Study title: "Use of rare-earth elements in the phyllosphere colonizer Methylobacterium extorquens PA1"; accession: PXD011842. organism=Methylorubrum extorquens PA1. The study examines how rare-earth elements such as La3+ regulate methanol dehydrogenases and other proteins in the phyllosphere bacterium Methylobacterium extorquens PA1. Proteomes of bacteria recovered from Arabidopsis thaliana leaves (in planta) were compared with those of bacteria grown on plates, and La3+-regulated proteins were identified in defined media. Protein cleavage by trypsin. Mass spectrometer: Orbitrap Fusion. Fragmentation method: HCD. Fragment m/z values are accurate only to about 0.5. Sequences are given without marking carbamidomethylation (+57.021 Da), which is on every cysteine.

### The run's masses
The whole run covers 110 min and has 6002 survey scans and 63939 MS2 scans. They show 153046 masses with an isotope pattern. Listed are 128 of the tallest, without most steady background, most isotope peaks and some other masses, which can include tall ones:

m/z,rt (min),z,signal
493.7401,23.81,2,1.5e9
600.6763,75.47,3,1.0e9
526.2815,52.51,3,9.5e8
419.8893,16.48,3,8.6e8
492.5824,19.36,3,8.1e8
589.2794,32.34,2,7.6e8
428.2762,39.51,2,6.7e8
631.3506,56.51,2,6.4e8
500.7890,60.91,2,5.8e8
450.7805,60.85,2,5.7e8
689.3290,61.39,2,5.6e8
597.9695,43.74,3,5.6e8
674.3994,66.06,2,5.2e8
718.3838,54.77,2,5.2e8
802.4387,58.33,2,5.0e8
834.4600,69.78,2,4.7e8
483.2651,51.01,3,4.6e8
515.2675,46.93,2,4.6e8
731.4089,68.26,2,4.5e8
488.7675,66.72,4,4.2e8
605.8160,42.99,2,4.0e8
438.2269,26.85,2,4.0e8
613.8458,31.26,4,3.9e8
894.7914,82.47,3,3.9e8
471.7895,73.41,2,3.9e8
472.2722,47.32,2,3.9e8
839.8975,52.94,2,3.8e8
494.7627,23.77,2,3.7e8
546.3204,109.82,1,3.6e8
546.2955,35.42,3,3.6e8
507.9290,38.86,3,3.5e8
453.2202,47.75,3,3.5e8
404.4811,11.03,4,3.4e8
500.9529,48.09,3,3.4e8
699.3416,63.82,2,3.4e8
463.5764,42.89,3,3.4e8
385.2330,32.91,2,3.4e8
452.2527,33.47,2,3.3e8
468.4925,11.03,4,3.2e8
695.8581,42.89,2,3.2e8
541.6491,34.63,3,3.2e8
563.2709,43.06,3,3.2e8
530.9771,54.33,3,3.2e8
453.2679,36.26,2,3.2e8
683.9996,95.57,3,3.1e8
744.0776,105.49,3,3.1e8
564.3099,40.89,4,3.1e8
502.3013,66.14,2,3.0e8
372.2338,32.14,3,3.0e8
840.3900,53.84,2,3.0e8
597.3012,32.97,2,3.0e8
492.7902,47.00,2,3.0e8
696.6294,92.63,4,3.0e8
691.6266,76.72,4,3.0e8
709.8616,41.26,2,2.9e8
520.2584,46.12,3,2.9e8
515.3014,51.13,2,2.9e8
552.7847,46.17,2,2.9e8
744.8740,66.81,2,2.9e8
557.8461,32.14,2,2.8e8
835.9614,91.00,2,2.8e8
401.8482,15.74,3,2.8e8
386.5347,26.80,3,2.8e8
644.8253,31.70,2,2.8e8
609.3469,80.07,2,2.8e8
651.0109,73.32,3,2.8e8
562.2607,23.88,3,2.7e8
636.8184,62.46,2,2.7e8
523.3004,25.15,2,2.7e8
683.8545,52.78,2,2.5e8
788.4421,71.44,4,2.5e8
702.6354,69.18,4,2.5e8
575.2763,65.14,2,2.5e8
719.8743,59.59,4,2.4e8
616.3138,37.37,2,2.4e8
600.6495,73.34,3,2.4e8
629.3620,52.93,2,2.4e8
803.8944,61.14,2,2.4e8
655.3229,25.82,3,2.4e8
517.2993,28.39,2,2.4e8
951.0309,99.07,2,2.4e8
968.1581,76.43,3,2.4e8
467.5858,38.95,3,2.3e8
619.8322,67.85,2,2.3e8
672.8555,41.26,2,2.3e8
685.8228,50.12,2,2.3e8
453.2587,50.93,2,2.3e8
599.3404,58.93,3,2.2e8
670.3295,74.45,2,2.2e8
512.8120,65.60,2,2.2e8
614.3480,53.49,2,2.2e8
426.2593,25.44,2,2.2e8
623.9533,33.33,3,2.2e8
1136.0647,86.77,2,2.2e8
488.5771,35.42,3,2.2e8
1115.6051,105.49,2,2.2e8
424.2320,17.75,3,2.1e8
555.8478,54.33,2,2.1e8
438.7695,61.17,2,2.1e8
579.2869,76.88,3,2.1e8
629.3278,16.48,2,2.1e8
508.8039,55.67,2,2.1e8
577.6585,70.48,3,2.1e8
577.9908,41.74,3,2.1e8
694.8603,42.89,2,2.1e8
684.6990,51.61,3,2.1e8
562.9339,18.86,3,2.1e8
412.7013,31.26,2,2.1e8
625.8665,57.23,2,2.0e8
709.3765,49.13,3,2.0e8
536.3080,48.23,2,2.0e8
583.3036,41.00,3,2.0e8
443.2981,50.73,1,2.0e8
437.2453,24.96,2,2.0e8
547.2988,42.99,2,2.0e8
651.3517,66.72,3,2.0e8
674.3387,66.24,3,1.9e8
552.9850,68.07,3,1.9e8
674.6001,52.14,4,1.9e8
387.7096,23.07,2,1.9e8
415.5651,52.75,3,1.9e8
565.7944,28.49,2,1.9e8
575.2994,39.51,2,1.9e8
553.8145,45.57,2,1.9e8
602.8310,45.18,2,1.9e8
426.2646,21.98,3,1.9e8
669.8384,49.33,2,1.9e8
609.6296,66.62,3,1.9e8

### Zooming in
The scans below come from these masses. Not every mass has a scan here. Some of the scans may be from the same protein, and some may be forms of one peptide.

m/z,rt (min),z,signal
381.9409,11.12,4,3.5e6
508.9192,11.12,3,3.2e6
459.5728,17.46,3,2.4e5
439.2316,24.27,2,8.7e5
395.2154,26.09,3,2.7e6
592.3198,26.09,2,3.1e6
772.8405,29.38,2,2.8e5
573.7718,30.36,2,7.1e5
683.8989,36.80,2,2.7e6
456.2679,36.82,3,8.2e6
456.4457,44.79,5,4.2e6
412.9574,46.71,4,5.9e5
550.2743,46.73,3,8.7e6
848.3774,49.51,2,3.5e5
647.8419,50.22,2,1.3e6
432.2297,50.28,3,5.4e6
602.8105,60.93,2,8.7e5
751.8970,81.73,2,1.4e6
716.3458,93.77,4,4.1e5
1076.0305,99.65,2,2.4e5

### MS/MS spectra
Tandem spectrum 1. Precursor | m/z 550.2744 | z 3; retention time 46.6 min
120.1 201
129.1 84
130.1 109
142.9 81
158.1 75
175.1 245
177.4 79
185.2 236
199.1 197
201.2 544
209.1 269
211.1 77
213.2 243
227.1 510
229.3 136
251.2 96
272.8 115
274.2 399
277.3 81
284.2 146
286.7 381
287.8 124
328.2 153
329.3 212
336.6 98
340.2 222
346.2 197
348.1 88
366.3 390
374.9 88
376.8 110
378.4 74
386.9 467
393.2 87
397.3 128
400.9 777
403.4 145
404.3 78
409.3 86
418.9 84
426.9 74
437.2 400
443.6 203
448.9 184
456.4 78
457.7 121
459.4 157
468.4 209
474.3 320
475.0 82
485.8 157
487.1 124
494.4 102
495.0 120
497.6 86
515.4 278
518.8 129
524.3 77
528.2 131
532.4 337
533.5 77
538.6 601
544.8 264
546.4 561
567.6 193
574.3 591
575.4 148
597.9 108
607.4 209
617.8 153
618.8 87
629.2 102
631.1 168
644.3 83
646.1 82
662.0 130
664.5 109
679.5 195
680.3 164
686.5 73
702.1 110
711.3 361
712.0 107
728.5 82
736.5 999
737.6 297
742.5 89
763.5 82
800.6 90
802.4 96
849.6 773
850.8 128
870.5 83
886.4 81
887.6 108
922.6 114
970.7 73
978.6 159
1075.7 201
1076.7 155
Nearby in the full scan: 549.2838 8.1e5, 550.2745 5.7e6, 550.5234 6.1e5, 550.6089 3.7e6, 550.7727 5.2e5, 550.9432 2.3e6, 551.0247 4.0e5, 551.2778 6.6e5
ID: DLHAHPEIGFEEVR (very high)
Protein: Amidohydrolase (KEC54_24150, A0AAX3WFU3, Methylorubrum extorquens)
Annotation:
mz,ion
175.1,y1 +R
274.2,y2 +V
403.4,y3 +E
532.4,y4 +E
736.5,y6 +GF
849.6,y7 +I
978.6,y8 +E
1075.7,y9 +P
538.6,y9(2+)
711.3,y12(2+) +HAH
474.3,y12(3+)
229.3,b2 +DL
366.3,b3 +H
437.2,b4 +A
574.3,b5 +H
400.9,b7(2+) +PE
970.7,b9 +IG
485.8,b9(2+)
158.1,y1-NH3
211.1,b2-H2O
201.2,a2
679.5,y5 or b12-H2O(2+)
120.1,Imm-F
533.5,y4 M+1
575.4,b5 M+1
737.6,y6 M+1
850.8,y7 M+1
1076.7,y9 M+1

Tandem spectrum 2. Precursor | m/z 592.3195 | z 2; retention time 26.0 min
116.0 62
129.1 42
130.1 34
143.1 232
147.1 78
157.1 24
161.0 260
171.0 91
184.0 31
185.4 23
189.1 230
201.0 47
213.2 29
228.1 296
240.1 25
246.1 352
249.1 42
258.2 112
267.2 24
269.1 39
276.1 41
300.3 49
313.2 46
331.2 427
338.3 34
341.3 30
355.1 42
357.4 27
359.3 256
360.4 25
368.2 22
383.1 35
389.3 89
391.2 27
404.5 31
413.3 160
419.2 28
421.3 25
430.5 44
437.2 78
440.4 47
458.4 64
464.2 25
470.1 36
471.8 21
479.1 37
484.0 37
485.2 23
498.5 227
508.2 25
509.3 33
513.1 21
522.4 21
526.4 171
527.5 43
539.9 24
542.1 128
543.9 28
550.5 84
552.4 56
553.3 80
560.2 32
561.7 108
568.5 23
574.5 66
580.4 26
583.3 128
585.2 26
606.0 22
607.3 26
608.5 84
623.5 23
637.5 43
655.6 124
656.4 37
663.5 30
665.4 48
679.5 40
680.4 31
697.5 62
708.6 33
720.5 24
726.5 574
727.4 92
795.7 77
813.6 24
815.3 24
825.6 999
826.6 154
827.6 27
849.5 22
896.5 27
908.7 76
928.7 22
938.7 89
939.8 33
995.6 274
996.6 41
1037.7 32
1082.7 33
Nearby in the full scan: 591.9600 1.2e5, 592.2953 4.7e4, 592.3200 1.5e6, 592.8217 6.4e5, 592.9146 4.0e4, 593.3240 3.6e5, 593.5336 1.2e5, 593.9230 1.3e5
ID: TSGIVAEHLEK (very high)
Protein: Amidohydrolase (KEC54_24150, A0AAX3WFU3, Methylorubrum extorquens)
Annotation:
mz,ion
147.1,y1 +K
276.1,y2 +E
389.3,y3 +L
526.4,y4 +H
655.6,y5 +E
726.5,y6 +A
825.6,y7 +V
413.3,y7(2+)
938.7,y8 +I
995.6,y9 +G
498.5,y9(2+)
1082.7,y10 +S
542.1,y10(2+)
189.1,b2 +TS
246.1,b3 +G
359.3,b4 +I
458.4,b5 +V
908.7,b9
1037.7,b10 +E
258.2,y2-H2O
637.5,y5-H2O
171.0,b2-H2O
228.1,b3-H2O
341.3,b4-H2O
440.4,b5-H2O
161.0,a2
331.2,a4
583.3,precursor-H2O(2+)
360.4,b4 M+1
527.5,y4 M+1
656.4,y5 M+1
727.4,y6 M+1
826.6,y7 M+1
939.8,y8 M+1
996.6,y9 M+1

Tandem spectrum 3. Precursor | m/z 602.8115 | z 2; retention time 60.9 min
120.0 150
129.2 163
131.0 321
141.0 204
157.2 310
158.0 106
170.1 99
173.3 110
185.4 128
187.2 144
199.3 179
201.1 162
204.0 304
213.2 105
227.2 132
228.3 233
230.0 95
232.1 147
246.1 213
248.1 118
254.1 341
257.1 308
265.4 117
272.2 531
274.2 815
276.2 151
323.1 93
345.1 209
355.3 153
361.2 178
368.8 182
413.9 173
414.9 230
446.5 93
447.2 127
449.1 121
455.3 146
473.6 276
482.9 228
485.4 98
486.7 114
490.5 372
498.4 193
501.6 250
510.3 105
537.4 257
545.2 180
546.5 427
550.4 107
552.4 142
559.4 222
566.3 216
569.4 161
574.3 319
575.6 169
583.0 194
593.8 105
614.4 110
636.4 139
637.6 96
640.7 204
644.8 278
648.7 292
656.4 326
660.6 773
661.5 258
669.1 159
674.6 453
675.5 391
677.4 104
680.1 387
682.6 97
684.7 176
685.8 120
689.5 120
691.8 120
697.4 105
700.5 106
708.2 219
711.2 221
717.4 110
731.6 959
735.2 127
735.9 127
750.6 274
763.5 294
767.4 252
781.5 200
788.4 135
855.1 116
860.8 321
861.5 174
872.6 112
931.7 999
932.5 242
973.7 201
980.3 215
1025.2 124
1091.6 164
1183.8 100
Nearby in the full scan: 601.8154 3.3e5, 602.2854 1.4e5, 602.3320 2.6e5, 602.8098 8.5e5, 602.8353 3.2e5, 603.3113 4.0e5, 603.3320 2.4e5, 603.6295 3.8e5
ID: LCAEAGLPFAR (very high)
Protein: Capsular biosynthesis protein (KEC54_14355, A0AAX3W8S1, Methylorubrum extorquens)
Annotation:
mz,ion
490.5,y4
660.6,y6 +GL
731.6,y7 +A
860.8,y8 +E
931.7,y9 +A
1091.6,y10 +C
546.5,y10(2+)
274.2,b2 +LC
545.2,b5 +AEA
157.2,y1-H2O
228.3,y2-H2O
697.4,b7-H2O
246.1,y2 or a2
661.5,y6 M+1
932.5,y9 M+1

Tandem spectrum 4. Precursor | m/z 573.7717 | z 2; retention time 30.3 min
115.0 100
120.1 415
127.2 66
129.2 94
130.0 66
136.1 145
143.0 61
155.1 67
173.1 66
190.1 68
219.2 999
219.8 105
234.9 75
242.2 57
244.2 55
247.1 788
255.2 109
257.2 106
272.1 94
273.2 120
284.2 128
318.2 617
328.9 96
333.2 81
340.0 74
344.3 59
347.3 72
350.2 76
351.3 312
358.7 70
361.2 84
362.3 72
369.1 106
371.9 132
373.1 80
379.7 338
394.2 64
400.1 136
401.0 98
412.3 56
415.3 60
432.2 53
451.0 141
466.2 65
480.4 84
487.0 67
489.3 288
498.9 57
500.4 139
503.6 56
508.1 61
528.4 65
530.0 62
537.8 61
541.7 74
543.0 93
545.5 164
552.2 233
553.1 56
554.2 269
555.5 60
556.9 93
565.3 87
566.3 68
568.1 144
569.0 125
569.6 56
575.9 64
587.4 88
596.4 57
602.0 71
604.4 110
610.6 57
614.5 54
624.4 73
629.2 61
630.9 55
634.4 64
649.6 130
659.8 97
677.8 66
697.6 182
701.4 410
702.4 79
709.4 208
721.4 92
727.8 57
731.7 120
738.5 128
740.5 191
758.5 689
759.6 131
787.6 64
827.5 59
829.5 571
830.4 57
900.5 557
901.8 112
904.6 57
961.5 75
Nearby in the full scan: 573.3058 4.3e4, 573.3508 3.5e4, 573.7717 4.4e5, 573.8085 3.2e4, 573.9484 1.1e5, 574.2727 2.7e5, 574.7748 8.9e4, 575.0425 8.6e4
ID: FVAAGPDGCPR (very high)
Protein: Capsular biosynthesis protein (KEC54_14355, A0AAX3W8S1, Methylorubrum extorquens)
Annotation:
mz,ion
272.1,y2 +PR
432.2,y3 +C
489.3,y4 +G
604.4,y5 +D
701.4,y6 +P
351.3,y6(2+)
758.5,y7 +G
379.7,y7(2+)
829.5,y8 +A
900.5,y9 +A
451.0,y9(2+)
500.4,y10(2+) +V
247.1,b2 +FV
318.2,b3 +A
255.2,y2-NH3
740.5,y7-H2O
219.2,a2
361.2,a4
702.4,y6 M+1
759.6,y7 M+1
830.4,y8 M+1

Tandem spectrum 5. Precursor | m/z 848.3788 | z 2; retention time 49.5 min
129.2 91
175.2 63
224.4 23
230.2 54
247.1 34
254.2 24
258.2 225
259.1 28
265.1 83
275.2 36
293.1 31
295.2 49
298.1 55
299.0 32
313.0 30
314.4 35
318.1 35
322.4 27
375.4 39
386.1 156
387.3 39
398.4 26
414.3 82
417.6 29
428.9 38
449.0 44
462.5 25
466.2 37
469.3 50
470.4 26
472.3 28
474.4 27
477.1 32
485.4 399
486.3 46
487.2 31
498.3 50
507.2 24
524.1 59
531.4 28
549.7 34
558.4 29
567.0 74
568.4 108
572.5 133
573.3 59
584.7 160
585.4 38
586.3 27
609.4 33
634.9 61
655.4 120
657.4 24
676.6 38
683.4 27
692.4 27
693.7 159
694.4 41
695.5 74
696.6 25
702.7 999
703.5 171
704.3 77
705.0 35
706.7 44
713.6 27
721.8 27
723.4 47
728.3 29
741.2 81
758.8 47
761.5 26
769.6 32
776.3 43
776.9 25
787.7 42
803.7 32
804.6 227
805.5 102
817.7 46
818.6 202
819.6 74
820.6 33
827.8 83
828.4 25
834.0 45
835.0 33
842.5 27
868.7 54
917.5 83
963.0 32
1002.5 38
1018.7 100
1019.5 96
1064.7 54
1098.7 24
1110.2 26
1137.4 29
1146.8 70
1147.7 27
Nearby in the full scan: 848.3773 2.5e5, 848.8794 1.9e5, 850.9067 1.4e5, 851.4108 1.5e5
ID: EYPCQTVDMSPGGVR (high)
Protein: PilZ domain-containing protein (BK022_20965, A0A1S1P299, Methylorubrum extorquens)
Annotation:
mz,ion
175.2,y1 +R
485.4,y5
572.5,y6 +S
703.5,y7 +M
818.6,y8 +D
917.5,y9 +V
1018.7,y10 +T
1146.8,y11 +Q
702.7,y13(2+) +PC
293.1,b2 +EY
275.2,b2-H2O
761.5,b6-H2O
265.1,a2
486.3,y5 M+1
573.3,y6 M+1
704.3,y7 M+1
819.6,y8 M+1
1147.7,y11 M+1

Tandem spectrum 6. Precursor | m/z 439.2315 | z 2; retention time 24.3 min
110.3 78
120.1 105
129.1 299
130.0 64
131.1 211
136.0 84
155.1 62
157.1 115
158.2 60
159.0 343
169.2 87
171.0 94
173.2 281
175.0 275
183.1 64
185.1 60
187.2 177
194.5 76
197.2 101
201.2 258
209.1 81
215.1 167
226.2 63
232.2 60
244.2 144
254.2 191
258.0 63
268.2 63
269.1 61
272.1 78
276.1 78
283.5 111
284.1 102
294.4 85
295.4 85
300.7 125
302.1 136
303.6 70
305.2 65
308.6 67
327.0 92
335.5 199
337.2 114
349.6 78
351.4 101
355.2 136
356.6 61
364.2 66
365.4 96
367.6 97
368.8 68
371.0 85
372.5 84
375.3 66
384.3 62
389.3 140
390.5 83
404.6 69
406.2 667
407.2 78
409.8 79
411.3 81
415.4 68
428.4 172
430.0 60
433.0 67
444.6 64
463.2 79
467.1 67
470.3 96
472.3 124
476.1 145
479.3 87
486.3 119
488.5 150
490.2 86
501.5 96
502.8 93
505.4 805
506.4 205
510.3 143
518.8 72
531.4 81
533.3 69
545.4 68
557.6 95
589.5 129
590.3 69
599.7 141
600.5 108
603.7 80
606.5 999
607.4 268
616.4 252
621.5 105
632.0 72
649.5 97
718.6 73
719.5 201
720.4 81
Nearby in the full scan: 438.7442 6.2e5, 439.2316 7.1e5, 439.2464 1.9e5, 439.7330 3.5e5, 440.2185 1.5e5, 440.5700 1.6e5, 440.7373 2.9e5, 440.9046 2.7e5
ID: ASLTVACR (very high)
Protein: ABC transporter substrate-binding protein (KEC54_01465, A0AAX3WG59, Methylorubrum extorquens)
Annotation:
mz,ion
175.0,y1 +R
335.5,y2 +C
406.2,y3 +A
505.4,y4 +V
606.5,y5 +T
719.5,y6 +L
159.0,b2 +AS
472.3,b5 +LTV
254.2,b3-H2O
131.1,a2
244.2,a3
407.2,y3 M+1
506.4,y4 M+1
607.4,y5 M+1
720.4,y6 M+1

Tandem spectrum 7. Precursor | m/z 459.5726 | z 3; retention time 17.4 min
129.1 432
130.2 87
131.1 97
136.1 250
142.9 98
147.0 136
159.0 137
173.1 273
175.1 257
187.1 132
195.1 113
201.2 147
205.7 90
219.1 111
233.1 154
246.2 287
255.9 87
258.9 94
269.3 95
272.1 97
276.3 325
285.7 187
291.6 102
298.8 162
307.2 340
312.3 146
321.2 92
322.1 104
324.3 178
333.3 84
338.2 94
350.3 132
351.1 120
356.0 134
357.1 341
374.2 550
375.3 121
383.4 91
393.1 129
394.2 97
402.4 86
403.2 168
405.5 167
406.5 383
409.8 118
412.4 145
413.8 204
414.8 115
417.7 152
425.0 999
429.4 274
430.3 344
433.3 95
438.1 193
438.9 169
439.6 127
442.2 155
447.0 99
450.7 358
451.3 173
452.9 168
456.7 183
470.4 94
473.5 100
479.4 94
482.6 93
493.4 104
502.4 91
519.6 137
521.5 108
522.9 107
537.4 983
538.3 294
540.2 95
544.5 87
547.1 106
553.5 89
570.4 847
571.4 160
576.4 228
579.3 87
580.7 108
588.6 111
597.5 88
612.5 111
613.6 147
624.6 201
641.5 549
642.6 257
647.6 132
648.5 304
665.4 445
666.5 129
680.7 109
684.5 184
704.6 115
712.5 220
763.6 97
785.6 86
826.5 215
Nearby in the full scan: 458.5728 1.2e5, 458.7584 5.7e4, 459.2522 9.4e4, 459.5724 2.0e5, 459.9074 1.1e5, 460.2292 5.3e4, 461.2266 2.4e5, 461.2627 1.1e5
ID: QRAVDAAQYQAR (very high)
Protein: ABC transporter substrate-binding protein (KEC54_01465, A0AAX3WG59, Methylorubrum extorquens)
Annotation:
mz,ion
175.1,y1 +R
246.2,y2 +A
374.2,y3 +Q
537.4,y4 +Y
665.4,y5 +Q
570.4,b5
641.5,b6 +A
321.2,b6(2+)
357.1,b7(2+) +A
502.4,b9(2+) or y9-H2O(2+)
136.1,Imm-Y
375.3,y3 M+1
538.3,y4 M+1
571.4,b5 M+1
642.6,b6 M+1
666.5,y5 M+1

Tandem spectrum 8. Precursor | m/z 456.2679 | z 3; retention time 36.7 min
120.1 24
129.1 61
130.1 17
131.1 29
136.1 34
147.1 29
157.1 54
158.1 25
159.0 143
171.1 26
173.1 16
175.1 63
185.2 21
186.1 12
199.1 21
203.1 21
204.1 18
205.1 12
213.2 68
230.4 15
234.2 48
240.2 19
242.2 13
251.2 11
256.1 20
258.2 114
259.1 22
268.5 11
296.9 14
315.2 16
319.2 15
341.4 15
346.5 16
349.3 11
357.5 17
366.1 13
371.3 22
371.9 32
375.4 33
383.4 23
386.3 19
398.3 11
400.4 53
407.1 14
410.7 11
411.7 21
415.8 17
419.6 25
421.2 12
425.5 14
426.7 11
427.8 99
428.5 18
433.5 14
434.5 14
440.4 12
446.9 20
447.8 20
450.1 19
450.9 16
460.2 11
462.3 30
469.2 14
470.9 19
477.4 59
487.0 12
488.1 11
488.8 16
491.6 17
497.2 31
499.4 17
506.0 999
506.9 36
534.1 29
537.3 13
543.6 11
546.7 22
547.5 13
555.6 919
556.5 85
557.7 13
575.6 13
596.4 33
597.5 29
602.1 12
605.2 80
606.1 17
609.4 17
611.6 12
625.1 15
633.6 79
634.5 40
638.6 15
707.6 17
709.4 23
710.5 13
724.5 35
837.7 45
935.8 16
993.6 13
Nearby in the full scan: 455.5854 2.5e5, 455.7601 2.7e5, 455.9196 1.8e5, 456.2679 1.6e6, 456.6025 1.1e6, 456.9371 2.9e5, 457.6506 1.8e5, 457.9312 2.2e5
ID: TGVVGVLQGRPGAR (very high)
Protein: Amidohydrolase (KEC54_24150, A0AAX3WFU3, Methylorubrum extorquens)
Annotation:
mz,ion
175.1,y1 +R
400.4,y4 +PGA
371.3,y7(2+) +QGR
427.8,y8(2+) +L
477.4,y9(2+) +V
506.0,y10(2+) +G
555.6,y11(2+) +V
605.2,y12(2+) +V
633.6,y13(2+) +G
159.0,b2 +TG
258.2,b3 +V
131.1,a2

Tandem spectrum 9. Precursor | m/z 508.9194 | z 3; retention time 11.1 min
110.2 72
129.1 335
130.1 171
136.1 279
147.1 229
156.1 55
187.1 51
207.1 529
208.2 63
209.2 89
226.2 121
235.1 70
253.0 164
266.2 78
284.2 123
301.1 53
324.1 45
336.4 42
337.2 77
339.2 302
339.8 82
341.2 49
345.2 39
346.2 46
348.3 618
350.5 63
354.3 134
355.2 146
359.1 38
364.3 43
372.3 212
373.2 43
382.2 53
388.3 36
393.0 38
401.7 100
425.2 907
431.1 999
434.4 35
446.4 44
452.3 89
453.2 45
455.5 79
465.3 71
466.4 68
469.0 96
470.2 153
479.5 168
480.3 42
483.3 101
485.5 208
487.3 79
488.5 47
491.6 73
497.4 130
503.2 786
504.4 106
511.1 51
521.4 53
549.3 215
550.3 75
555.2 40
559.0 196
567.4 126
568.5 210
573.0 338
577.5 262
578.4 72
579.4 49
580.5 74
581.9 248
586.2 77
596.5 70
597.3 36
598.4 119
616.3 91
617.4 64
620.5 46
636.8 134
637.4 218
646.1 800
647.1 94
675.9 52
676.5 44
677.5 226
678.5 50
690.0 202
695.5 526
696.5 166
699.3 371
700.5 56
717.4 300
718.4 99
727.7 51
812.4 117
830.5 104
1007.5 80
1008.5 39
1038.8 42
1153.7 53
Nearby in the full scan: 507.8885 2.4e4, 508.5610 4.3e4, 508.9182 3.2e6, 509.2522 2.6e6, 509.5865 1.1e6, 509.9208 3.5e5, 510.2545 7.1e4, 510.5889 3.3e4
ID: AYHDETLPKDAHK (very high)
Protein: Phosphomethylpyrimidine synthase (thiC, A0AAX3WLL3, Methylorubrum extorquens)
Annotation:
mz,ion
147.1,y1 +K
284.2,y2 +H
355.2,y3 +A
470.2,y4 +D
598.4,y5 +K
695.5,y6 +P
348.3,y6(2+)
1038.8,y9 +ETL
1153.7,y10 +D
646.1,y11(2+) +H
431.1,y11(3+)
727.7,y12(2+) +Y
485.5,y12(3+)
235.1,b2 +AY
372.3,b3 +H
487.3,b4 +D
616.3,b5 +E
717.4,b6 +T
830.5,b7 +L
690.0,b12(2+)
129.1,y1-H2O
452.3,y4-H2O
580.5,y5-H2O
568.5,y10-H2O(2+)
354.3,b3-H2O
812.4,b7-H2O
207.1,a2
503.2,precursor-H2O(3+)
110.2,Imm-H
136.1,Imm-Y
373.2,b3 M+1
696.5,y6 M+1
718.4,b6 M+1

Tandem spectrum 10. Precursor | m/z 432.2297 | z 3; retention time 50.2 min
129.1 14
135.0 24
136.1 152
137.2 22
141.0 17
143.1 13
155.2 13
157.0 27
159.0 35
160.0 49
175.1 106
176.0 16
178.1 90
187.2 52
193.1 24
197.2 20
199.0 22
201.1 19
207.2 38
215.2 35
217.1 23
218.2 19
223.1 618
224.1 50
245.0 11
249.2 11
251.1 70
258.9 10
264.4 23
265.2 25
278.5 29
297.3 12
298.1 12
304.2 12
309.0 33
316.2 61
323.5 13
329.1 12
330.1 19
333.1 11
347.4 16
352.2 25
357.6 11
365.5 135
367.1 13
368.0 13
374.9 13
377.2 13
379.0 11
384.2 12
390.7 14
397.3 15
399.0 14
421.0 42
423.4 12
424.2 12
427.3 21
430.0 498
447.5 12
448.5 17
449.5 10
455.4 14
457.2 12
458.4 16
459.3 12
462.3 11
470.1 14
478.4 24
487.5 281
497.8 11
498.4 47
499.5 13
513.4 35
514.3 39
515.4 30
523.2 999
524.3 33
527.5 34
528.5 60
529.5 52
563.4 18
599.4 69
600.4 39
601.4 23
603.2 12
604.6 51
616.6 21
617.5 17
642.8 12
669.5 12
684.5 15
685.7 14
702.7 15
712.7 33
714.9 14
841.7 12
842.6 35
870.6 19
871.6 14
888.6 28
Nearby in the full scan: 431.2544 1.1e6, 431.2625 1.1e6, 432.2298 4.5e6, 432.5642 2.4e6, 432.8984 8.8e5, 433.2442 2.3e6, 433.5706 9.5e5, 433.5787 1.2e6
ID: SYADELTALRR (very high)
Protein: Amidohydrolase (KEC54_24150, A0AAX3WFU3, Methylorubrum extorquens)
Annotation:
mz,ion
175.1,y1 +R
616.6,y5
365.5,y6(2+) +L
430.0,y7(2+) +E
487.5,y8(2+) +D
523.2,y9(2+) +A
604.6,y10(2+) +Y
251.1,b2 +SY
223.1,a2
136.1,Imm-Y

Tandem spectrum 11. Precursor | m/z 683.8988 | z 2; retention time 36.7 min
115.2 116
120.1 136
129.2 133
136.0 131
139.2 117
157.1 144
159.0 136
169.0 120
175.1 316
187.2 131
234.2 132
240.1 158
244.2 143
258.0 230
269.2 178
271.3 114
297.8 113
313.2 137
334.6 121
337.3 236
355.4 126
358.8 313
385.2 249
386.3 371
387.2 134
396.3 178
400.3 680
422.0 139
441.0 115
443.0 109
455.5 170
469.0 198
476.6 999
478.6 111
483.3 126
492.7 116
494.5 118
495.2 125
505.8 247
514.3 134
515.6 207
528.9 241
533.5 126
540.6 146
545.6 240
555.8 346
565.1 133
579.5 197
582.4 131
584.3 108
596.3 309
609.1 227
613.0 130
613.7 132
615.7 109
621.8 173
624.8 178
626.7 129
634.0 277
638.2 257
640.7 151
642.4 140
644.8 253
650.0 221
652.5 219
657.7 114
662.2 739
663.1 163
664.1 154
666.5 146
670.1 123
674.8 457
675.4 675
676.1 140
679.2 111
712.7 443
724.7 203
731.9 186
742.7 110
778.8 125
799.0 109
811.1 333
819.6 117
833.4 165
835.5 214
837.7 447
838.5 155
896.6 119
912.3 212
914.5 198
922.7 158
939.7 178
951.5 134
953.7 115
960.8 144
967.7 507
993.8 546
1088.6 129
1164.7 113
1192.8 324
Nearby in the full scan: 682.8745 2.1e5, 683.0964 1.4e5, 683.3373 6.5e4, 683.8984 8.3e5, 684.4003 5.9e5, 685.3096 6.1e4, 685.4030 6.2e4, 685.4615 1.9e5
The same neutral mass as scan 8, at another charge and at about the same time. Shared peaks include that scan's b2, b3, y1 and y4.
ID: TGVVGVLQGRPGAR (very high)
Protein: Amidohydrolase (KEC54_24150, A0AAX3WFU3, Methylorubrum extorquens)
Annotation:
mz,ion
175.1,y1 +R
400.3,y4 +PGA
953.7,y9
159.0,b2 +TG
258.0,b3 +V
967.7,b10
1192.8,b13 +PGA
157.1,y1-H2O
240.1,b3-H2O
396.3,b5-H2O
495.2,b6-H2O
386.3,a5
674.8,precursor-H2O(2+)

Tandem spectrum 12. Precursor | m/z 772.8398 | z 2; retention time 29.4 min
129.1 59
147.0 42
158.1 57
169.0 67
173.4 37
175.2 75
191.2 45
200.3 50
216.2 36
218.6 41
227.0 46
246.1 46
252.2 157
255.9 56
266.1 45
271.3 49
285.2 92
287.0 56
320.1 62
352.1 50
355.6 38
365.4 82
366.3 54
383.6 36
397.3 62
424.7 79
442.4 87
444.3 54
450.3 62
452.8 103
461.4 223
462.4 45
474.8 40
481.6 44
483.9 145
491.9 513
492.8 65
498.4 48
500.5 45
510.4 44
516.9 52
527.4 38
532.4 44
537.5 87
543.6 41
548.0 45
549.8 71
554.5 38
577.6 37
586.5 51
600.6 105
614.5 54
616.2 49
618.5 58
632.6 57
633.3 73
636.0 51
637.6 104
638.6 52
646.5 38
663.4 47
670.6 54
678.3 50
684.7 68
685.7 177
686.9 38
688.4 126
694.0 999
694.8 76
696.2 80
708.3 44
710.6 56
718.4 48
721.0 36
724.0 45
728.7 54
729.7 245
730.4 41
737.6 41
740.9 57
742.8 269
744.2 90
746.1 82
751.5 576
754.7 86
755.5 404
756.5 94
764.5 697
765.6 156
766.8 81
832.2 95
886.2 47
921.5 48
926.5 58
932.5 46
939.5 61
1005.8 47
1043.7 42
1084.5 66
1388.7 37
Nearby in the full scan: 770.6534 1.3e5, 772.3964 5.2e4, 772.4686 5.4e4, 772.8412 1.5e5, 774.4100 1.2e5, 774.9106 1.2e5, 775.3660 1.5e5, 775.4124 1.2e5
ID: not identified

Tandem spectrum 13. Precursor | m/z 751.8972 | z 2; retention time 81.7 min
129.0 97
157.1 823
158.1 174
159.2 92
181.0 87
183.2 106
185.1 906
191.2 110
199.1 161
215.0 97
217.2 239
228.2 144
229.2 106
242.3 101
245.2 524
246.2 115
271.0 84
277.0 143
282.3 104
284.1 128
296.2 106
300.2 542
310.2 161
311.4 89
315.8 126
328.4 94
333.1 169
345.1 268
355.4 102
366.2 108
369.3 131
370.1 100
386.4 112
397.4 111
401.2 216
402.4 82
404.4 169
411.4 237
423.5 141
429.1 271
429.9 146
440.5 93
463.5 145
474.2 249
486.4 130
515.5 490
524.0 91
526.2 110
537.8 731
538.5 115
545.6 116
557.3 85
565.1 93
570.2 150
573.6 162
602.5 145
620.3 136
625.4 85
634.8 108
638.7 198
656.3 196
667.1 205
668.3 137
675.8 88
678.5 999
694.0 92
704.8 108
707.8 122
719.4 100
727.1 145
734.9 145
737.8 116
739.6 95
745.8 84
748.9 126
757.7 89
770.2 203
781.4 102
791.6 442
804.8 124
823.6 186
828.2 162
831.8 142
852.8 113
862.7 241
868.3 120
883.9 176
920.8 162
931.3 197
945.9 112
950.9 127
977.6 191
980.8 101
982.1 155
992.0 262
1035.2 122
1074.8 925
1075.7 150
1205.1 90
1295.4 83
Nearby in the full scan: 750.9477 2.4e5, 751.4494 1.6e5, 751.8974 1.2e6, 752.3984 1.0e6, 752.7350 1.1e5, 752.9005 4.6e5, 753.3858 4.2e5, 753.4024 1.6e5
ID: ALDEPDALYGLVAR (very high)
Protein: ABC transporter substrate-binding protein (KEC54_01465, A0AAX3WG59, Methylorubrum extorquens)
Annotation:
mz,ion
345.1,y3 +VAR
515.5,y5 +GL
678.5,y6 +Y
791.6,y7 +L
862.7,y8 +A
977.6,y9 +D
1074.8,y10 +P
537.8,y10(2+)
602.5,y11(2+) +E
185.1,b2 +AL
300.2,b3 +D
429.1,b4 +E
526.2,b5 +P
228.2,y2-H2O
282.3,b3-H2O
411.4,b4-H2O
157.1,a2 or y1-H2O
1075.7,y10 M+1

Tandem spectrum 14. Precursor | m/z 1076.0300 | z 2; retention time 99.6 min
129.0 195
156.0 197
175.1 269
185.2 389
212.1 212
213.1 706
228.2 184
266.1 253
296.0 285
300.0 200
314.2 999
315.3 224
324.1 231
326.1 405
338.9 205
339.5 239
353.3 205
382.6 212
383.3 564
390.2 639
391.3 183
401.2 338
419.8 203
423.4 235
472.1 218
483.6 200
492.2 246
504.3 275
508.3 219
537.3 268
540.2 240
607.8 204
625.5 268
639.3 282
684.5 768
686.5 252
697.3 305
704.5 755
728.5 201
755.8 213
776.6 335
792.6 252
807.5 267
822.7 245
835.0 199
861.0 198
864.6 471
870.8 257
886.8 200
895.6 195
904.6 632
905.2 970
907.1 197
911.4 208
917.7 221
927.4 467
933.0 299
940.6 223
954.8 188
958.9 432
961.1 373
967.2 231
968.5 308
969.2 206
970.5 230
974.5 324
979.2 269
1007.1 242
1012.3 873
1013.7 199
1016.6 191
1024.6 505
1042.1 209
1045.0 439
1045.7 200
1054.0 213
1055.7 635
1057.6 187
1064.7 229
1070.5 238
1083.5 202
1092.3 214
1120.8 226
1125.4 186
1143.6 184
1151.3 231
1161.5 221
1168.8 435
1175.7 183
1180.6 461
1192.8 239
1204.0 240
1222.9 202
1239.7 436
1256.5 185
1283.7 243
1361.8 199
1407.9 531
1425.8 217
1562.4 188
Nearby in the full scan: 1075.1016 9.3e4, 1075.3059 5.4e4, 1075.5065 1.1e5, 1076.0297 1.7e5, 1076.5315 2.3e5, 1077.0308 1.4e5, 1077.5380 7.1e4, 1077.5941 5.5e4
ID: ETLPDTSPAAIQGWFFNTR (very high)
Protein: ABC transporter substrate-binding protein (KEC54_01465, A0AAX3WG59, Methylorubrum extorquens)
Annotation:
mz,ion
175.1,y1 +R
390.2,y3 +NT
537.3,y4 +F
684.5,y5 +F
870.8,y6 +W
927.4,y7 +G
1055.7,y8 +Q
1168.8,y9 +I
1239.7,y10 +A
1407.9,y12 +PA
704.5,y12(2+)
904.6,y16(2+)
961.1,y17(2+) +L
423.4,b4-H2O
639.3,b6-H2O
391.3,y3 M+1

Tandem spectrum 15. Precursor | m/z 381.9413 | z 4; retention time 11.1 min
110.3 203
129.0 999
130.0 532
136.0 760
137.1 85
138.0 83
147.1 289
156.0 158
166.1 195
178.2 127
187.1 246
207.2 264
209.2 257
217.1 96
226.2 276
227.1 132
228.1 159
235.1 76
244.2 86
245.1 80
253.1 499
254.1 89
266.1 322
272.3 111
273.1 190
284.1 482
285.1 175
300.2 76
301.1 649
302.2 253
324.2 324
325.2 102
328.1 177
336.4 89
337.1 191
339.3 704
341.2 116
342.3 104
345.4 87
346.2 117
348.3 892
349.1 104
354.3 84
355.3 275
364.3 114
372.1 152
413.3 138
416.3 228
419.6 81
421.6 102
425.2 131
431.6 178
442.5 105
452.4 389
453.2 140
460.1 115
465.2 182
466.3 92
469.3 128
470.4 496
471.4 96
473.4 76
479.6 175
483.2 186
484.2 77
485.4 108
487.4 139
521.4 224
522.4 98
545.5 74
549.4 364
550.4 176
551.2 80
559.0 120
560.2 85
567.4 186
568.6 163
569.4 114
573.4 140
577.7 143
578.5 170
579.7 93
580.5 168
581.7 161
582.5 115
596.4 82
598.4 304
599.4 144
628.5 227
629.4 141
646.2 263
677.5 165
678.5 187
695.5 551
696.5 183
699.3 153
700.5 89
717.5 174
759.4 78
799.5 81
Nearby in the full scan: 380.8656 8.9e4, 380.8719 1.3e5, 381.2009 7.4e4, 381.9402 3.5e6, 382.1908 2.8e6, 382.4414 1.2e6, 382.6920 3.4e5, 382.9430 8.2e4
Same neutral mass as scan 9, at another charge and at about the same time. Recurring here: scan 9's y1, y2, y3, y4, y5, y6, y6(2+) and y11(2+).
ID: AYHDETLPKDAHK (very high)
Protein: Phosphomethylpyrimidine synthase (thiC, A0AAX3WLL3, Methylorubrum extorquens)
Annotation:
mz,ion
147.1,y1 +K
284.1,y2 +H
355.3,y3 +A
470.4,y4 +D
598.4,y5 +K
695.5,y6 +P
348.3,y6(2+)
646.2,y11(2+)
235.1,b2 +AY
487.4,b4 +HD
580.5,y5-H2O
354.3,b3-H2O
469.3,b4-H2O
110.3,Imm-H
136.0,Imm-Y
471.4,y4 M+1
599.4,y5 M+1
696.5,y6 M+1

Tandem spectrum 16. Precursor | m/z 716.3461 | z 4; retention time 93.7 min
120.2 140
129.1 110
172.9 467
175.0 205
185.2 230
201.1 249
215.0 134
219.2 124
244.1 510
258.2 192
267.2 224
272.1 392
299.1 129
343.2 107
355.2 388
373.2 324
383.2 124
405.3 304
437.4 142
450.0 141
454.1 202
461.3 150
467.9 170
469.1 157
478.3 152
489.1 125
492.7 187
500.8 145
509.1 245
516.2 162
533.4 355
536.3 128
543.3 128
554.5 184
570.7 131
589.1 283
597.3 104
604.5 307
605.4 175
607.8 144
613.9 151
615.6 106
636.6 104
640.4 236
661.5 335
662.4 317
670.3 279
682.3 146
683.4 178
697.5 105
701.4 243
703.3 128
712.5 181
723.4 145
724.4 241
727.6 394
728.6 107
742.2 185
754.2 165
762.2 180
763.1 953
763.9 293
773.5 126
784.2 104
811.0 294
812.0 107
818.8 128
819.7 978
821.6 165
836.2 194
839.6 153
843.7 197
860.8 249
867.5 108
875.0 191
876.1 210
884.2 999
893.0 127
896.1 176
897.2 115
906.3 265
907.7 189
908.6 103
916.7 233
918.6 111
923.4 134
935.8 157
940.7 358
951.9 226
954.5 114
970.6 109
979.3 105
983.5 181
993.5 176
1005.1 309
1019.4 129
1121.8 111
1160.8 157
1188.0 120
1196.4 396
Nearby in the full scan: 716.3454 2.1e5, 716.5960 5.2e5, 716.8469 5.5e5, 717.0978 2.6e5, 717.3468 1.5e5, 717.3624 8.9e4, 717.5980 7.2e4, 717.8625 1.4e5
ID: unidentified

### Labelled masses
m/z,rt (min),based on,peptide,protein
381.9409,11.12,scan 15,AYHDETLPKDAHK,thiC
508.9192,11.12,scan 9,AYHDETLPKDAHK,thiC
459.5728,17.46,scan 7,QRAVDAAQYQAR,ABC transporter substrate-binding protein (A0AAX3WG59)
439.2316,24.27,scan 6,ASLTVACR,ABC transporter substrate-binding protein (A0AAX3WG59)
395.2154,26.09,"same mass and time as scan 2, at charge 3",TSGIVAEHLEK,Amidohydrolase (A0AAX3WFU3)
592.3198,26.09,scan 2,TSGIVAEHLEK,Amidohydrolase (A0AAX3WFU3)
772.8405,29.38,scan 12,unknown,-
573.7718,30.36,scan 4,FVAAGPDGCPR,Capsular biosynthesis protein (A0AAX3W8S1)
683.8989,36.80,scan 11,TGVVGVLQGRPGAR,Amidohydrolase (A0AAX3WFU3)
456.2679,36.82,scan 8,TGVVGVLQGRPGAR,Amidohydrolase (A0AAX3WFU3)
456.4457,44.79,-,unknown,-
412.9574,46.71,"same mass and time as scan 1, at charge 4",DLHAHPEIGFEEVR,Amidohydrolase (A0AAX3WFU3)
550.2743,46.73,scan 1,DLHAHPEIGFEEVR,Amidohydrolase (A0AAX3WFU3)
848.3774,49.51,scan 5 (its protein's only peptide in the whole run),EYPCQTVDMSPGGVR,PilZ domain-containing protein (A0A1S1P299) (rests on one peptide)
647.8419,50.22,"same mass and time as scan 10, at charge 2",SYADELTALRR,Amidohydrolase (A0AAX3WFU3)
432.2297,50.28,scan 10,SYADELTALRR,Amidohydrolase (A0AAX3WFU3)
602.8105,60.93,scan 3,LCAEAGLPFAR,Capsular biosynthesis protein (A0AAX3W8S1)
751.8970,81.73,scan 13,ALDEPDALYGLVAR,ABC transporter substrate-binding protein (A0AAX3WG59)
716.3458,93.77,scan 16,unknown,-
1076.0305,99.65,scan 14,ETLPDTSPAAIQGWFFNTR,ABC transporter substrate-binding protein (A0AAX3WG59)

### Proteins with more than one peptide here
- Scans 1, 2, 8, 10 and 11: 4 peptides of Amidohydrolase (KEC54_24150, A0AAX3WFU3, Methylorubrum extorquens). These scans cover residues 9-44 and 56-69 of its 385 residues.
- Scans 3 and 4: 2 peptides of Capsular biosynthesis protein (KEC54_14355, A0AAX3W8S1, Methylorubrum extorquens). These scans cover residues 167-177 and 341-351 of its 649 residues.
- Scans 6, 7, 13 and 14: 4 peptides of ABC transporter substrate-binding protein (KEC54_01465, A0AAX3WG59, Methylorubrum extorquens). These scans cover residues 109-122, 317-335, 481-492 and 554-561 of its 620 residues.